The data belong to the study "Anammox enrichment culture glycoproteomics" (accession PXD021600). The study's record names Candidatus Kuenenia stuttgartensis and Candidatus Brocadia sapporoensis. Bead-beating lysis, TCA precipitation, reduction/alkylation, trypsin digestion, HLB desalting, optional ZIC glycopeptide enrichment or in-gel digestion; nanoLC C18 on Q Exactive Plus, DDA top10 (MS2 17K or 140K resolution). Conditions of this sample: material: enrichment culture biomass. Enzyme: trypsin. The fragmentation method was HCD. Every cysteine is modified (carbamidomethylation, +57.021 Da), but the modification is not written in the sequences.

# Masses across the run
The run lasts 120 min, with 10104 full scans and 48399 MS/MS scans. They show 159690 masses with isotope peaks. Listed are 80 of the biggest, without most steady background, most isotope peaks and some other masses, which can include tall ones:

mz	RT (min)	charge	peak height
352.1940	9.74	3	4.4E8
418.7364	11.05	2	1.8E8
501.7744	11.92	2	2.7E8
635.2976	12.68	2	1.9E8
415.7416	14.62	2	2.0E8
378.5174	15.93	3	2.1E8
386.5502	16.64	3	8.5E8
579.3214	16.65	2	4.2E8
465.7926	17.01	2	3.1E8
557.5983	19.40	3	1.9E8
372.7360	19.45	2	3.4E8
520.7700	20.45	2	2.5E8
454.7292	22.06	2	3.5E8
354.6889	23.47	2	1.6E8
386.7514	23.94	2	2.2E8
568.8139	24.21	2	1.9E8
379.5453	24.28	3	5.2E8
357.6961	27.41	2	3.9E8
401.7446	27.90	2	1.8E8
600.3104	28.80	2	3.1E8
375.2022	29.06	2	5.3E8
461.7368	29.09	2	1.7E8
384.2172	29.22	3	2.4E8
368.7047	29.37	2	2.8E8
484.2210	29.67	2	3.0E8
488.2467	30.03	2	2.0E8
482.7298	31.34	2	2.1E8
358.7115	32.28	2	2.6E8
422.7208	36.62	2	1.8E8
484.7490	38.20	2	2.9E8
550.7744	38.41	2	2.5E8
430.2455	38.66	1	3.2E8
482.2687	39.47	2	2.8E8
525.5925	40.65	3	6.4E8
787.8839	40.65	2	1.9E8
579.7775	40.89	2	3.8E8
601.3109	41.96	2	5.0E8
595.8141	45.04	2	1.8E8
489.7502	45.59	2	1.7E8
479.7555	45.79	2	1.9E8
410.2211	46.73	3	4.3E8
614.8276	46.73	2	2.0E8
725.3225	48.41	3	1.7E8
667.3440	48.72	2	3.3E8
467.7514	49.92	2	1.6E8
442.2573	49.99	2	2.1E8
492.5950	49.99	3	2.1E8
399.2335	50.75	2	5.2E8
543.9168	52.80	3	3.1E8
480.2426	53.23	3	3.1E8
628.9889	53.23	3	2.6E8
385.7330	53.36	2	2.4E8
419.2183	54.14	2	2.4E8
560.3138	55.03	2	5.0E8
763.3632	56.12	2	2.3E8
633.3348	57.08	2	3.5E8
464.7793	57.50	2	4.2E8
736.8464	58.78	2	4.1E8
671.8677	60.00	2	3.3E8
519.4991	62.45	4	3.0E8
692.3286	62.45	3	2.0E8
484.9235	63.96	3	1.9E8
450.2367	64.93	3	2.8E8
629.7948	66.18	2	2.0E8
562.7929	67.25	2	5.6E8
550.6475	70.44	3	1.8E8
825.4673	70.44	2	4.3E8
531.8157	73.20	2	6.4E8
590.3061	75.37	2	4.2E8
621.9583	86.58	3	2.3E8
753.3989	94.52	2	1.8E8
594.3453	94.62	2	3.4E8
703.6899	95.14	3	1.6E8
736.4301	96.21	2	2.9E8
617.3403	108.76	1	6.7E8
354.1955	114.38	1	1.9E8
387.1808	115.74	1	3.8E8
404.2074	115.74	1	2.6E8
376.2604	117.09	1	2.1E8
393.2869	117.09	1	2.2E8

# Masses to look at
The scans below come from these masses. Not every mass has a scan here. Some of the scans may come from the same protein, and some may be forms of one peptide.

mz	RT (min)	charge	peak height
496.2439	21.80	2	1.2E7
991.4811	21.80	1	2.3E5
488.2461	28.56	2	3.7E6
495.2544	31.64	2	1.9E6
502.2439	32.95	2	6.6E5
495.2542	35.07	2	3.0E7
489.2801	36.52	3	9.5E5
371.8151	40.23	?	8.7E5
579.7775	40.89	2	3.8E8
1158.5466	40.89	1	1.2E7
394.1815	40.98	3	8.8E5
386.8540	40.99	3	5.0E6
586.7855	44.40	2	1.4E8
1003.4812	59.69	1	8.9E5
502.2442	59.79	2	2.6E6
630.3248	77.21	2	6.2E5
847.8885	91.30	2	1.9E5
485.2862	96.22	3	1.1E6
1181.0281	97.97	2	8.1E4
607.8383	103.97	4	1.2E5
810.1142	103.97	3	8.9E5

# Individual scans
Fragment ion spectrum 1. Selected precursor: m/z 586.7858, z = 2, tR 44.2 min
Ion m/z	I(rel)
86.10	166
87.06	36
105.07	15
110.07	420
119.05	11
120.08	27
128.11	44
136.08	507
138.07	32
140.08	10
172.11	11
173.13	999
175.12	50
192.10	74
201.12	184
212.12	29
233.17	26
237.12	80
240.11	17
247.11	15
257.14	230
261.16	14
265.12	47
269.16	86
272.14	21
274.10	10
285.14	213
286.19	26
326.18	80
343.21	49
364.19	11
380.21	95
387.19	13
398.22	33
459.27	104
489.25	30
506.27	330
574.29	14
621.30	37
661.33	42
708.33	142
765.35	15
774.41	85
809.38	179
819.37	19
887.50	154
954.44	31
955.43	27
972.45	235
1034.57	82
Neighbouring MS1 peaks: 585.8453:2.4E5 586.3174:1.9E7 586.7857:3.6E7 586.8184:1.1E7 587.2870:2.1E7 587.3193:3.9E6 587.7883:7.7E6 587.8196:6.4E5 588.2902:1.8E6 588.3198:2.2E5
Peak annotations: 86.10 -> L/I immonium, 136.08 -> Y immonium, 172.11 -> y1-NH3, 173.13 -> a2, 201.12 -> b2, 237.12 -> internal YT-CO, 247.11 -> internal YT-H2O, 265.12 -> internal YT, 269.16 -> y2-NH3, 286.19 -> y2, 326.18 -> y3-NH3, 343.21 -> y3, 364.19 -> b3, 489.25 -> y4-NH3, 506.27 -> y4, 621.30 -> y5, 708.33 -> y6, 809.38 -> y7, 954.44 -> y8-H2O, 972.45 -> y8
Possible peptides:
1) SIYTSDYGPR(me) | 60%
Source protein: Hydrazine synthase subunit beta (kuste2859, Q1Q0T4, Kuenenia stuttgartiensis), if the peptide is right

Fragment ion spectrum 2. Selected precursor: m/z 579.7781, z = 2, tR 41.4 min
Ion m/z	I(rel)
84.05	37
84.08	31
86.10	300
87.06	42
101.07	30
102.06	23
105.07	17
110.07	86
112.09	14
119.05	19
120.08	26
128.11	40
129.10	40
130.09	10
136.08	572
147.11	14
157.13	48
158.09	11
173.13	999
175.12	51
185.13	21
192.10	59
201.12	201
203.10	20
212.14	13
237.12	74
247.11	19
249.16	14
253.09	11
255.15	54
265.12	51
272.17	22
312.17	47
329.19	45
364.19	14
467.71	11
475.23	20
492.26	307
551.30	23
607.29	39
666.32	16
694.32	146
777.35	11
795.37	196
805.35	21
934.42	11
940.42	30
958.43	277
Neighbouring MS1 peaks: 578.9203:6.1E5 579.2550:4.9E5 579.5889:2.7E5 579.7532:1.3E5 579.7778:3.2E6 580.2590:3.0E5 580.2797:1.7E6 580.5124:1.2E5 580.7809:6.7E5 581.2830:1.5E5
Peak annotations: 86.10 -> L/I immonium, 112.09 -> R-NH3 immonium, 136.08 -> Y immonium, 158.09 -> y1-NH3, 173.13 -> a2, 175.12 -> y1, 201.12 -> b2, 237.12 -> internal YT-CO, 247.11 -> internal YT-H2O, 255.15 -> y2-NH3, 265.12 -> internal YT, 272.17 -> y2, 312.17 -> y3-NH3, 329.19 -> y3, 364.19 -> b3, 475.23 -> y4-NH3, 492.26 -> y4, 607.29 -> y5, 694.32 -> y6, 777.35 -> y7-H2O, 795.37 -> y7, 940.42 -> y8-H2O, 958.43 -> y8
Possible peptides:
1) SIYTSDYGPR | 99%
Source protein: Hydrazine synthase subunit beta (kuste2859, Q1Q0T4, Kuenenia stuttgartiensis)

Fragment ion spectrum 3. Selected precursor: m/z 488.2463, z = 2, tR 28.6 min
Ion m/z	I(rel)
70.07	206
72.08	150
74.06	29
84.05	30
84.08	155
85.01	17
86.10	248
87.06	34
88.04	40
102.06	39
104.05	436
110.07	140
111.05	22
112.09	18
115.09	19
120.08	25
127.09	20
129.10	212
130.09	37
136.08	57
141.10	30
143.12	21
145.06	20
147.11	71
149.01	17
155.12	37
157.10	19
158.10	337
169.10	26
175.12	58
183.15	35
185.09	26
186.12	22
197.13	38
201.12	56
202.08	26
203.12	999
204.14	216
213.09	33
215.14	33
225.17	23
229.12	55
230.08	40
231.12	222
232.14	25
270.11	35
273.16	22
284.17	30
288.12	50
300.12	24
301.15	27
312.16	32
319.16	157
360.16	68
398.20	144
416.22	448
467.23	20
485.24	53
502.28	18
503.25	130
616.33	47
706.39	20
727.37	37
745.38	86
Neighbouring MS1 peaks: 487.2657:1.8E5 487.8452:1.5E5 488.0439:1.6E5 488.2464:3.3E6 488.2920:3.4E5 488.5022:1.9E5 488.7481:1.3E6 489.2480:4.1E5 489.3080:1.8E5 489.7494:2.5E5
Peak annotations: 70.07 -> P immonium, 72.08 -> V immonium, 84.05 -> E-H2O immonium, 84.08 -> K-NH3 immonium, 86.10 -> L/I immonium, 88.04 -> D immonium, 102.06 -> E immonium, 104.05 -> M immonium, 129.10 -> y1-H2O, 130.09 -> y1-NH3, 147.11 -> y1, 157.10 -> internal SP-CO, 185.09 -> internal SP, 186.12 -> y2-H2O, 201.12 -> internal IS, 203.12 -> a2, 204.14 -> y2, 213.09 -> internal PD, 229.12 -> internal VE, 231.12 -> b2, 270.11 -> internal PDG, 300.12 -> internal SPD, 301.15 -> y3-H2O, 319.16 -> y3, 360.16 -> b3, 398.20 -> y4-H2O, 416.22 -> y4, 485.24 -> y5-H2O, 503.25 -> y5, 616.33 -> y6, 727.37 -> y7-H2O, 745.38 -> y7
Possible peptides:
1) MVEISPDGK | 99%
Source protein: Hydrazine synthase subunit beta (kuste2859, Q1Q0T4, Kuenenia stuttgartiensis)

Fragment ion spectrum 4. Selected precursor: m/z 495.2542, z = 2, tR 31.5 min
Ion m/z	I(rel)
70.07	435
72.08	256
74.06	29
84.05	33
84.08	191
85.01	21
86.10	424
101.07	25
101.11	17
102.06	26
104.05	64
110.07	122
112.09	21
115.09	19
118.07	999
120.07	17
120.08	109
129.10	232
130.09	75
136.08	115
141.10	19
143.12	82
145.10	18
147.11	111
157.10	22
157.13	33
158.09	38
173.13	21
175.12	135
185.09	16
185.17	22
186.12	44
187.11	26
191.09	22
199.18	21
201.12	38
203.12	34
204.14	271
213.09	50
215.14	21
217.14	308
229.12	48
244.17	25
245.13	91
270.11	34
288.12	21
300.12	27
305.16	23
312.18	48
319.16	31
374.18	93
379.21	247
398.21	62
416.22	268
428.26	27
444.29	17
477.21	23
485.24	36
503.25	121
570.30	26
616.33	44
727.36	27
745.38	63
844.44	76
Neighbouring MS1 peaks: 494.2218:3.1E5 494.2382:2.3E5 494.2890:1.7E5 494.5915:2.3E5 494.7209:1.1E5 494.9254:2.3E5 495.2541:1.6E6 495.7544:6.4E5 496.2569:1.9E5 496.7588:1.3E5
Peak annotations: -
Possible peptides: unknown

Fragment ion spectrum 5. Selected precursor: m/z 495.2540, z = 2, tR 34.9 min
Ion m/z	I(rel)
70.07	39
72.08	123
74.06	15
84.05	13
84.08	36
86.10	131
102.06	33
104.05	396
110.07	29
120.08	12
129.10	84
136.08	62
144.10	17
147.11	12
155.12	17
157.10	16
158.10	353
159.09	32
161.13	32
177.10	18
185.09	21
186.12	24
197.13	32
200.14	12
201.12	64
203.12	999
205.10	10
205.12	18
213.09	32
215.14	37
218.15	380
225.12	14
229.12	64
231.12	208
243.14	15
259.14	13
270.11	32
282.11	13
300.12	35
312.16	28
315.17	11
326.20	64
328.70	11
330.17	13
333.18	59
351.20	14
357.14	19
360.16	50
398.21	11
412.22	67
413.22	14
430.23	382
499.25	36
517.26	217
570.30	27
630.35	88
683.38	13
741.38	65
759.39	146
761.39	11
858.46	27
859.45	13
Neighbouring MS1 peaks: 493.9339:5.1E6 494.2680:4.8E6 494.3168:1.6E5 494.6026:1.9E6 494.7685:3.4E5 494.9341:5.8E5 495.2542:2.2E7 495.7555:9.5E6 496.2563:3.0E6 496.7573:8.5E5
Peak annotations: -
Possible peptides: no reliable match

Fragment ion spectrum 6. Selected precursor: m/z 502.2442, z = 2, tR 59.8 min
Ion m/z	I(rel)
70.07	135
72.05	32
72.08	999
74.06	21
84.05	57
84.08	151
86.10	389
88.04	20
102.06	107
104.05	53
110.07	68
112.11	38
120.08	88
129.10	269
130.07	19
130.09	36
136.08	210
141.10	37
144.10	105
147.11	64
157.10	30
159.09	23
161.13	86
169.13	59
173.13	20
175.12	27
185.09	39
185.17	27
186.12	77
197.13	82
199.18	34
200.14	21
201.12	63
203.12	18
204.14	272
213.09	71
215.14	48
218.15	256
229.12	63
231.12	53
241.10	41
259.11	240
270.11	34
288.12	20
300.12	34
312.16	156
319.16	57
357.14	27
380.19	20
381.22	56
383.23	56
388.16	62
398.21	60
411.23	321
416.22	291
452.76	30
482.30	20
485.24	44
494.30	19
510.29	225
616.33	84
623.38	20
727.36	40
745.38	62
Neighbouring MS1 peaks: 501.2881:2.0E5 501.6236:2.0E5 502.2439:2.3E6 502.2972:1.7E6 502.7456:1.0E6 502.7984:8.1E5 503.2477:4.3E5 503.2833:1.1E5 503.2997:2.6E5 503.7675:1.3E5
Compared with scan 3, this peptide measures about 28.00 Da heavier. The peaks in common include scan 3's y1, y2, y3, y4, y6 and y7. Shifted by that mass: that scan's b2 to 259.11, b3 to 388.16.
Peak annotations: 70.07 -> P immonium, 72.08 -> V immonium, 84.05 -> E-H2O immonium, 84.08 -> K-NH3 immonium, 86.10 -> L/I immonium, 88.04 -> D immonium, 102.06 -> E immonium, 104.05 -> M immonium, 129.10 -> y1-H2O, 130.09 -> y1-NH3, 147.11 -> y1, 157.10 -> internal SP-CO, 173.13 -> internal IS-CO, 185.09 -> internal SP, 186.12 -> y2-H2O, 201.12 -> internal IS, 204.14 -> y2, 213.09 -> internal PD, 229.12 -> internal VE, 231.12 -> a2, 241.10 -> b2-H2O, 259.11 -> b2, 270.11 -> internal PDG, 300.12 -> internal SPD, 319.16 -> y3, 357.14 -> internal SPDG, 388.16 -> b3, 398.21 -> y4-H2O, 416.22 -> y4, 485.24 -> y5-H2O, 616.33 -> y6, 727.36 -> y7-H2O, 745.38 -> y7
Possible peptides:
1) (fo)-MVEISPDGK | 85%
Source protein: Hydrazine synthase subunit beta (kuste2859, Q1Q0T4, Kuenenia stuttgartiensis)

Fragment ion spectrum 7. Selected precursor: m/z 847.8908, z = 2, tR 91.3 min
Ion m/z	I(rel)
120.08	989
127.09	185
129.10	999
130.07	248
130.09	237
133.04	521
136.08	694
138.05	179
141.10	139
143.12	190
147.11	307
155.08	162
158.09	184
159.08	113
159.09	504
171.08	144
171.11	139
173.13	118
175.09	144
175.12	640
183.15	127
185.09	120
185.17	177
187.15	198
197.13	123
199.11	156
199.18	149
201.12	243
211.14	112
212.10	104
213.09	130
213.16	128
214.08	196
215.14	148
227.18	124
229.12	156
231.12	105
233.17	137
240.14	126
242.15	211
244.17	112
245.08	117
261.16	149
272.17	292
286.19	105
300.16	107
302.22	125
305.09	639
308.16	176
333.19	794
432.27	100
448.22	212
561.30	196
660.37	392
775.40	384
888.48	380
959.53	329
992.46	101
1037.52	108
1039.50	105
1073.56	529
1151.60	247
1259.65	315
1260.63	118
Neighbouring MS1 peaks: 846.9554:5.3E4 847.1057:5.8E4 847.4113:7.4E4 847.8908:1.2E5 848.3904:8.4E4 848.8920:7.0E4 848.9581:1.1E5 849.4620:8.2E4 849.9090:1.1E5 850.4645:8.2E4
Peak annotations: 133.04 -> C(cam) immonium, 158.09 -> y1-NH3, 159.09 -> W immonium, 175.12 -> y1, 300.16 -> internal AID, 305.09 -> b3, 333.19 -> y3, 448.22 -> y4, 561.30 -> y5, 660.37 -> y6, 775.40 -> y7, 888.48 -> y8, 959.53 -> y9, 1073.56 -> y10, 1259.65 -> y11
Possible peptides:
1) SGCMWNAIDVIDTGR | 99%
Source protein: Hydrazine synthase subunit beta (kuste2859, Q1Q0T4, Kuenenia stuttgartiensis)

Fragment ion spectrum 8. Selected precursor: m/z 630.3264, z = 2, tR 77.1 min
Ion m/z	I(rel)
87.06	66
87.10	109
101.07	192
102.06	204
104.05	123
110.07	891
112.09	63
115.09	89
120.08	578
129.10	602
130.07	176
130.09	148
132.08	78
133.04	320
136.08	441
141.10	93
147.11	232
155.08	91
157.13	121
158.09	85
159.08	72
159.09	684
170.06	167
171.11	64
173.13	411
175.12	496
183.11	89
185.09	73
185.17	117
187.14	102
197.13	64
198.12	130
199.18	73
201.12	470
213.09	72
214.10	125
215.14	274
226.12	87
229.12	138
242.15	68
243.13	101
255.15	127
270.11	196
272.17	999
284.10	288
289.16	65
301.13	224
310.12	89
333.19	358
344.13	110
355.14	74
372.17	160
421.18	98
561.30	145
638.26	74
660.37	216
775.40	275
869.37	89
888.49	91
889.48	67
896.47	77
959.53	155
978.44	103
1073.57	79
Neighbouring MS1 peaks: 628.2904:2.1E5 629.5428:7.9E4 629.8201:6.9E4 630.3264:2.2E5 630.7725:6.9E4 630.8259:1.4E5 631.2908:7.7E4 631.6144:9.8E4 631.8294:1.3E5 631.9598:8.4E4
Against scan 7, this peptide measures about 435.13 Da lighter. Shared peaks include scan 7's y1, y3, y5, y6, y7, y8, y9 and y10.
Peak annotations: 87.06 -> N immonium, 112.09 -> R-NH3 immonium, 158.09 -> y1-NH3, 159.09 -> W immonium, 175.12 -> y1, 284.10 -> b2-NH3, 301.13 -> b2, 333.19 -> y3, 355.14 -> b3-NH3, 372.17 -> b3, 561.30 -> y5, 660.37 -> y6, 775.40 -> y7, 888.49 -> y8, 959.53 -> y9, 1073.57 -> y10
Possible peptides:
1) WNAIDVIDTGR | 99%
Source protein: Hydrazine synthase subunit beta (kuste2859, Q1Q0T4, Kuenenia stuttgartiensis)

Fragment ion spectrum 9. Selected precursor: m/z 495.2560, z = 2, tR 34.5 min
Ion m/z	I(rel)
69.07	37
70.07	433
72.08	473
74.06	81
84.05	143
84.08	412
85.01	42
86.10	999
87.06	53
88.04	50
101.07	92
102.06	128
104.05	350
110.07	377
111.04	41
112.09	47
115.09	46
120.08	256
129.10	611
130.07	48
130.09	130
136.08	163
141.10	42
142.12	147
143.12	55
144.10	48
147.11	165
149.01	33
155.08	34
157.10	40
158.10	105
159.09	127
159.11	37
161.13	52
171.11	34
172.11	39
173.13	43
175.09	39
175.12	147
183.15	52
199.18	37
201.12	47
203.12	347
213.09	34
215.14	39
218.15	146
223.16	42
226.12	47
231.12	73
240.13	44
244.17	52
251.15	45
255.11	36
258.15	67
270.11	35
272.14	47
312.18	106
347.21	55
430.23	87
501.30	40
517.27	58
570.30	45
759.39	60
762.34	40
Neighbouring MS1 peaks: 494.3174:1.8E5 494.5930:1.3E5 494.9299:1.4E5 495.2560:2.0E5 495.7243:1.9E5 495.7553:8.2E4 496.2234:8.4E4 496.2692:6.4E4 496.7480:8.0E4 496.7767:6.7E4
Peak annotations: -
Possible peptides: unknown

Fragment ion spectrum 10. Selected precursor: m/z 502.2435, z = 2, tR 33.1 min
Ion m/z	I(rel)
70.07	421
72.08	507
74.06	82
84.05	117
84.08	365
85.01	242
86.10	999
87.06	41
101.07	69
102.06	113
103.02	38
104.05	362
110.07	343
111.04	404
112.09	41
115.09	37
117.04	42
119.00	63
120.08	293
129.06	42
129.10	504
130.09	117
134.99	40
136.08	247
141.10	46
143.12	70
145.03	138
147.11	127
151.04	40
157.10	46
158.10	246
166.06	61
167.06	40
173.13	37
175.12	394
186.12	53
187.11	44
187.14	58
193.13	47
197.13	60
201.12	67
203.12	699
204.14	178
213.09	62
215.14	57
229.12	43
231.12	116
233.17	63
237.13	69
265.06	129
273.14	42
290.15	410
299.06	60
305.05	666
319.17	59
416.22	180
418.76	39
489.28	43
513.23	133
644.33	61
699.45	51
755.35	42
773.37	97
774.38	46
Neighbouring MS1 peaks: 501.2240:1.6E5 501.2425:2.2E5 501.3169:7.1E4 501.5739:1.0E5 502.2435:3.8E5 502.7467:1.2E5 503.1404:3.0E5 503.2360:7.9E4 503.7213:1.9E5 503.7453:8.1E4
Same precursor as scan 6, but 27 min earlier. A modification may sit on another residue here, which would move the fragments between the two sites. The peaks in common include that scan's y1, y2 and y4.
Peak annotations: 70.07 -> P immonium, 72.08 -> V immonium, 84.05 -> E-H2O immonium, 84.08 -> K-NH3 immonium, 86.10 -> L/I immonium, 102.06 -> E immonium, 104.05 -> M immonium, 129.10 -> y1-H2O, 130.09 -> y1-NH3, 147.11 -> y1, 186.12 -> y2-H2O, 187.11 -> y2-NH3, 203.12 -> a2, 204.14 -> y2, 231.12 -> b2, 416.22 -> y4, 513.23 -> y5-H2O, 644.33 -> y6, 755.35 -> y7-H2O, 773.37 -> y7
Possible peptides:
1) MVEIS(fo)PDGK | 75%
Source protein: Hydrazine synthase subunit beta (kuste2859, Q1Q0T4, Kuenenia stuttgartiensis), if the peptide is right

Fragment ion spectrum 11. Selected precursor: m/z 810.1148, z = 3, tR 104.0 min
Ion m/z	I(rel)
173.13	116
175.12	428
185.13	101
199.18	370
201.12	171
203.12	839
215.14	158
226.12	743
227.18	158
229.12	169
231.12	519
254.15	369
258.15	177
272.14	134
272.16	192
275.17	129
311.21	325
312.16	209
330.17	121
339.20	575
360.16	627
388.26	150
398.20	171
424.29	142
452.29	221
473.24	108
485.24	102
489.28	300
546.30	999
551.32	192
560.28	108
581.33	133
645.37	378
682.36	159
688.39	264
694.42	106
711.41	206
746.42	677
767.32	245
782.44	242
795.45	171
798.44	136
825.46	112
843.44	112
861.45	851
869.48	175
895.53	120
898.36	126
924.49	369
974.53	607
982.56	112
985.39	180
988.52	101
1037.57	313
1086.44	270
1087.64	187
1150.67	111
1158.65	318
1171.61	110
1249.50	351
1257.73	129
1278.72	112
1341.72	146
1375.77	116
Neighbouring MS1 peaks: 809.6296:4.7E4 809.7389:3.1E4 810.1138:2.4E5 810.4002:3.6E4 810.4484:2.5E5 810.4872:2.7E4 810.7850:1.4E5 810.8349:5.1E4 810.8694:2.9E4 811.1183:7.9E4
Peak annotations: 173.13 -> internal IS-CO, 175.12 -> y1, 185.13 -> internal AI, 199.18 -> internal IL-CO, 201.12 -> internal IS, 203.12 -> a2, 215.14 -> internal TL, 227.18 -> internal IL, 229.12 -> internal VE, 231.12 -> b2, 258.15 -> internal TVG, 272.14 -> y2-NH3, 312.16 -> internal EIS-H2O, 330.17 -> internal EIS, 360.16 -> b3, 398.20 -> internal PDGK, 473.24 -> b4, 489.28 -> y4, 546.30 -> y5, 560.28 -> b5, 645.37 -> y6, 746.42 -> y7, 843.44 -> y8-H2O, 861.45 -> y8, 974.53 -> y9, 1158.65 -> y11, 1171.61 -> b11, 1257.73 -> y12, 1341.72 -> b13
Possible peptides:
1) MVEISPDGKTLVAILDTVGSINR | 99%
Source protein: Hydrazine synthase subunit beta (kuste2859, Q1Q0T4, Kuenenia stuttgartiensis)
Apparently also in the isolation window: ASIVYTSMGMSMADR [z=2] - 272.16 -> b3, 767.32 -> y7, 985.39 -> y9, 1086.44 -> y10, 1249.50 -> y11

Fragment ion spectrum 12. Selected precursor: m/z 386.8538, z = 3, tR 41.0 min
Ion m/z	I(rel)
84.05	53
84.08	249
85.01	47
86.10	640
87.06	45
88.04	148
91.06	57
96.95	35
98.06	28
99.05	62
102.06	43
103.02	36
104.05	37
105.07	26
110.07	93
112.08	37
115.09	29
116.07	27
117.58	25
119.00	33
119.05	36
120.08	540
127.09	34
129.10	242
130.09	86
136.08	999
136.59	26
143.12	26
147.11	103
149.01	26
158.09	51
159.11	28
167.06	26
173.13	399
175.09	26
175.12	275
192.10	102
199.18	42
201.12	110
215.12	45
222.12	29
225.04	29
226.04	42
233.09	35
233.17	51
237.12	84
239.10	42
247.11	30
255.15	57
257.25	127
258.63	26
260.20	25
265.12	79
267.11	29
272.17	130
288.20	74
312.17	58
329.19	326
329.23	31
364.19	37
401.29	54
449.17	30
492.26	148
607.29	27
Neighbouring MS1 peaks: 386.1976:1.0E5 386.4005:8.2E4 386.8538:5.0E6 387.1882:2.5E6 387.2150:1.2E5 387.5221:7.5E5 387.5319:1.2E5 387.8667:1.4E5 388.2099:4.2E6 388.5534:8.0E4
Same neutral mass as scan 2, at another charge and at about the same time. The peaks in common include scan 2's b2, b3, y1, y2, y3, y4 and y5.
Peak annotations: 86.10 -> L/I immonium, 88.04 -> D immonium, 136.08 -> Y immonium, 136.59 -> y2++, 158.09 -> y1-NH3, 173.13 -> a2, 175.12 -> y1, 201.12 -> b2, 237.12 -> internal YT-CO, 247.11 -> internal YT-H2O, 255.15 -> y2-NH3, 265.12 -> internal YT, 272.17 -> y2, 312.17 -> y3-NH3, 329.19 -> y3, 364.19 -> b3, 492.26 -> y4, 607.29 -> y5
Possible peptides:
1) SIYTSDYGPR | 99%
Source protein: Hydrazine synthase subunit beta (kuste2859, Q1Q0T4, Kuenenia stuttgartiensis)

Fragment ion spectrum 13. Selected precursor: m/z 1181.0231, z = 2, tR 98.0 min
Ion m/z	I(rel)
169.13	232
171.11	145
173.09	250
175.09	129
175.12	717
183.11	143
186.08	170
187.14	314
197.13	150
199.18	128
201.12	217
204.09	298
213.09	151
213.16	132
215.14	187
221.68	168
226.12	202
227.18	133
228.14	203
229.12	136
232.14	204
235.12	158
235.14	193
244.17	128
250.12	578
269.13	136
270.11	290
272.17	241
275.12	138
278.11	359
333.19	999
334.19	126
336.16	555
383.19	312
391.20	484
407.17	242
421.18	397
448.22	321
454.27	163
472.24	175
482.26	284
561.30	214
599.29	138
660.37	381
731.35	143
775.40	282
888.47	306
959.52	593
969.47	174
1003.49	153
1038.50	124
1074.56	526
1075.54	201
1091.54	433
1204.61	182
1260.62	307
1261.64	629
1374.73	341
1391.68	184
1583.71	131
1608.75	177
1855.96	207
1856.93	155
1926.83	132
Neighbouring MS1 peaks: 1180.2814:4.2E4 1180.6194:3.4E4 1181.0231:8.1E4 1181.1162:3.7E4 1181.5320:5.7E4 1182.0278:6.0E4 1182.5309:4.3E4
Relative to scan 7, the neutral mass is about 666.26 Da heavier. Shared peaks include scan 7's y1, y3, y4, y5, y6, y7, y8 and y9.
Peak annotations: 173.09 -> b2, 175.12 -> y1, 232.14 -> y2, 333.19 -> y3, 336.16 -> b3, 448.22 -> y4, 561.30 -> y5, 660.37 -> y6, 775.40 -> y7, 888.47 -> y8, 959.52 -> y9, 1074.56 -> y10, 1260.62 -> y11, 1391.68 -> y12, 1926.83 -> y17
Possible peptides:
1) TAYVACSGCMWN(deam)AIDVIDTGR | 99%
Source protein: Hydrazine synthase subunit beta (kuste2859, Q1Q0T4, Kuenenia stuttgartiensis)

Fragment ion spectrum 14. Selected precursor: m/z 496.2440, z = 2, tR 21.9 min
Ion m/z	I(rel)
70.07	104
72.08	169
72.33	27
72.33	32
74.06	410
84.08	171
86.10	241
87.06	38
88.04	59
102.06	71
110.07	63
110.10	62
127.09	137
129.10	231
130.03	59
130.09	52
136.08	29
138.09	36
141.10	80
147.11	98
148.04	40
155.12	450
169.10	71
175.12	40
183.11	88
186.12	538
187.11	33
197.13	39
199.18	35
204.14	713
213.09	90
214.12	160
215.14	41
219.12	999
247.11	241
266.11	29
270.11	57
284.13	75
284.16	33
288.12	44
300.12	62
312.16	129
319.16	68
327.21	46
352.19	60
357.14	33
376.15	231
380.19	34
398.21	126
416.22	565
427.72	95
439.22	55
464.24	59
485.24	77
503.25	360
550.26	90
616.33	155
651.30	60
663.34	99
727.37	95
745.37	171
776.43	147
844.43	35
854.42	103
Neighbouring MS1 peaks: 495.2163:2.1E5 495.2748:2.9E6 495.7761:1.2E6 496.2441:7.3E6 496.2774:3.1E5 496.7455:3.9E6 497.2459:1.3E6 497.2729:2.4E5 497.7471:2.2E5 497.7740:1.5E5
Relative to scan 3, the neutral mass is about 16.00 Da heavier. The peaks in common include scan 3's y1, y2, y3, y4, y5, y6 and y7. Moved by the same mass: that scan's b2 to 247.11, b3 to 376.15.
Peak annotations: 70.07 -> P immonium, 72.08 -> V immonium, 84.08 -> K-NH3 immonium, 86.10 -> L/I immonium, 88.04 -> D immonium, 102.06 -> E immonium, 129.10 -> y1-H2O, 130.09 -> y1-NH3, 147.11 -> y1, 183.11 -> b2-CH4SO, 186.12 -> y2-H2O, 187.11 -> y2-NH3, 204.14 -> y2, 213.09 -> internal PD, 219.12 -> a2, 247.11 -> b2, 270.11 -> internal PDG, 300.12 -> internal SPD, 312.16 -> b3-CH4SO, 319.16 -> y3, 357.14 -> internal SPDG, 376.15 -> b3, 398.21 -> y4-H2O, 416.22 -> y4, 464.24 -> precursor-CH4SO++, 485.24 -> y5-H2O, 503.25 -> y5, 616.33 -> y6, 727.37 -> y7-H2O, 745.37 -> y7
Possible peptides:
1) M(ox)VEISPDGK | 99%
Source protein: Hydrazine synthase subunit beta (kuste2859, Q1Q0T4, Kuenenia stuttgartiensis)
Apparently also in the isolation window: NVLINSSSR [z=2] - 175.12 -> y1, 214.12 -> b2, 327.21 -> b3, 550.26 -> y5, 663.34 -> y6, 776.43 -> y7

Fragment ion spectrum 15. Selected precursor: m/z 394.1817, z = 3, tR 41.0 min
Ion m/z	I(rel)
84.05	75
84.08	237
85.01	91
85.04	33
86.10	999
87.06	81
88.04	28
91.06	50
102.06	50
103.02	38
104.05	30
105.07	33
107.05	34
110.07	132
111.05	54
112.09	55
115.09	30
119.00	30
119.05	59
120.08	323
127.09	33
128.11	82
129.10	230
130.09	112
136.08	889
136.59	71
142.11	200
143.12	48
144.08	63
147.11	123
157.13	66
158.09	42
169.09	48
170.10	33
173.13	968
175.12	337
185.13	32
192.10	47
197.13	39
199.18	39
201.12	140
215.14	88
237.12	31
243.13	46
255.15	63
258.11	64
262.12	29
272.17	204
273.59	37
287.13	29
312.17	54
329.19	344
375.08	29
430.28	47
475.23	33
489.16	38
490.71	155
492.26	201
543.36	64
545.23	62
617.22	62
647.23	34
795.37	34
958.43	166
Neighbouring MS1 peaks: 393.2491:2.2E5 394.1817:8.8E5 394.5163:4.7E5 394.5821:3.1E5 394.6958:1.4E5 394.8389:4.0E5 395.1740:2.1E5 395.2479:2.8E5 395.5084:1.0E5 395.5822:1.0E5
Against scan 2, the neutral mass is about 21.98 Da heavier. The peaks in common include scan 2's b2, y1, y2, y3 and y4.
Peak annotations: 86.10 -> L/I immonium, 112.09 -> R-NH3 immonium, 136.08 -> Y immonium, 136.59 -> y2++, 158.09 -> y1-NH3, 173.13 -> a2, 175.12 -> y1, 201.12 -> b2, 255.15 -> y2-NH3, 272.17 -> y2, 312.17 -> y3-NH3, 329.19 -> y3, 475.23 -> y4-NH3, 489.16 -> internal YTSD(na), 490.71 -> y8++, 492.26 -> y4
Possible peptides:
1) SIYTSDYGPR with a sodium ion in place of a proton (+21.982 Da); the site is not settled | 90%
Source protein: Hydrazine synthase subunit beta (kuste2859, Q1Q0T4, Kuenenia stuttgartiensis)

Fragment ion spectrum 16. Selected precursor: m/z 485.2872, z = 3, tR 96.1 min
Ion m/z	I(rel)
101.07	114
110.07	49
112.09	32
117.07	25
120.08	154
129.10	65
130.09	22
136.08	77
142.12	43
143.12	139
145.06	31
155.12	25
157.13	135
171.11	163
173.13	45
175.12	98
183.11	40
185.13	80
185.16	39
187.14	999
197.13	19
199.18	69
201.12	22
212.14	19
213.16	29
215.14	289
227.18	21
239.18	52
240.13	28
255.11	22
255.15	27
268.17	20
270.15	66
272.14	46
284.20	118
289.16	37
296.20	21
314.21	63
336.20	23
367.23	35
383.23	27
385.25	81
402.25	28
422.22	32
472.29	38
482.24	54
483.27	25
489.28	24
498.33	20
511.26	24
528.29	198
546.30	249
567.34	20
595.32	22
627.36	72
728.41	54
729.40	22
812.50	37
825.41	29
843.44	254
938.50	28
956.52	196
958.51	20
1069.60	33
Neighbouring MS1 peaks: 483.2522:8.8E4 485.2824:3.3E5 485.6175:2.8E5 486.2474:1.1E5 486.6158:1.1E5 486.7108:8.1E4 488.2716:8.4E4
Peak annotations: 112.09 -> R-NH3 immonium, 143.12 -> internal VA-CO, 155.12 -> internal S(-h2o)I-CO, 157.13 -> internal AI-CO, 171.11 -> internal VA, 173.13 -> internal TV-CO, 175.12 -> y1, 183.11 -> internal S(-h2o)I, 185.13 -> internal AI, 185.16 -> internal LV-CO, 187.14 -> a2, 197.13 -> b2-H2O, 199.18 -> internal IL-CO, 201.12 -> internal TV, 213.16 -> internal LV, 215.14 -> b2, 227.18 -> internal IL, 240.13 -> internal GS(-h2o)I, 272.14 -> y2-NH3, 284.20 -> internal LVA, 289.16 -> y2, 296.20 -> b3-H2O, 314.21 -> b3, 367.23 -> b4-H2O, 385.25 -> b4, 402.25 -> y3, 422.22 -> y8++, 498.33 -> b5, 511.26 -> y5-NH3, 528.29 -> y5, 627.36 -> y6, 728.41 -> y7, 843.44 -> y8, 956.52 -> y9, 1069.60 -> y10
Possible peptides:
1) TLVAILDTVGS(-h2o)INR | 65%
2) TLVAILDT(-h2o)VGSINR | 5%
3) TLVAILD(-h2o)TVGSINR | 5%
Localization is not certain.
Source protein: Hydrazine synthase subunit beta (kuste2859, Q1Q0T4, Kuenenia stuttgartiensis), if the peptide is right

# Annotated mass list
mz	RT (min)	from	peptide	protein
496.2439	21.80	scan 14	M(ox)VEISPDGK	kuste2859
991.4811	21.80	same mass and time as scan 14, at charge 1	M(ox)VEISPDGK	kuste2859
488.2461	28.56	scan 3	MVEISPDGK	kuste2859
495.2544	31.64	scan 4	unassigned	-
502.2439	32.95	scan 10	MVEIS(fo)PDGK (uncertain)	kuste2859, if the peptide is right
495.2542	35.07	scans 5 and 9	unassigned	-
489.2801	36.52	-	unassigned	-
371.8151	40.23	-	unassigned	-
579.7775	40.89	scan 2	SIYTSDYGPR	kuste2859
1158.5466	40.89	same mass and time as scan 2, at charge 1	SIYTSDYGPR	kuste2859
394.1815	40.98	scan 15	SIYTSDYGPR and a sodium ion in place of a proton (+21.982 Da), position not fixed by the fragments	kuste2859
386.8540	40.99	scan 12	SIYTSDYGPR	kuste2859
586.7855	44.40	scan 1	SIYTSDYGPR(me) (uncertain)	kuste2859, if the peptide is right
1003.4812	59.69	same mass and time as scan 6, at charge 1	(fo)-MVEISPDGK	kuste2859
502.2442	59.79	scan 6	(fo)-MVEISPDGK	kuste2859
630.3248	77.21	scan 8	WNAIDVIDTGR	kuste2859
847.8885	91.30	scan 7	SGCMWNAIDVIDTGR	kuste2859
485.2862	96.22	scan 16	TLVAILDTVGS(-h2o)INR (uncertain)	kuste2859, if the peptide is right
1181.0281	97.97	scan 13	TAYVACSGCMWN(deam)AIDVIDTGR	kuste2859
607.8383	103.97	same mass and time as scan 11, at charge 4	MVEISPDGKTLVAILDTVGSINR	kuste2859
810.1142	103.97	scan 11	MVEISPDGKTLVAILDTVGSINR	kuste2859

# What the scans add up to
- Scans 2, 3, 6, 7, 8, 11, 12, 13, 14 and 15: 6 peptides of Hydrazine synthase subunit beta (kuste2859, Q1Q0T4, Kuenenia stuttgartiensis). These scans cover residues 144-164 and 170-202 of its 386 residues. Scans 1, 10 and 16 may belong here too.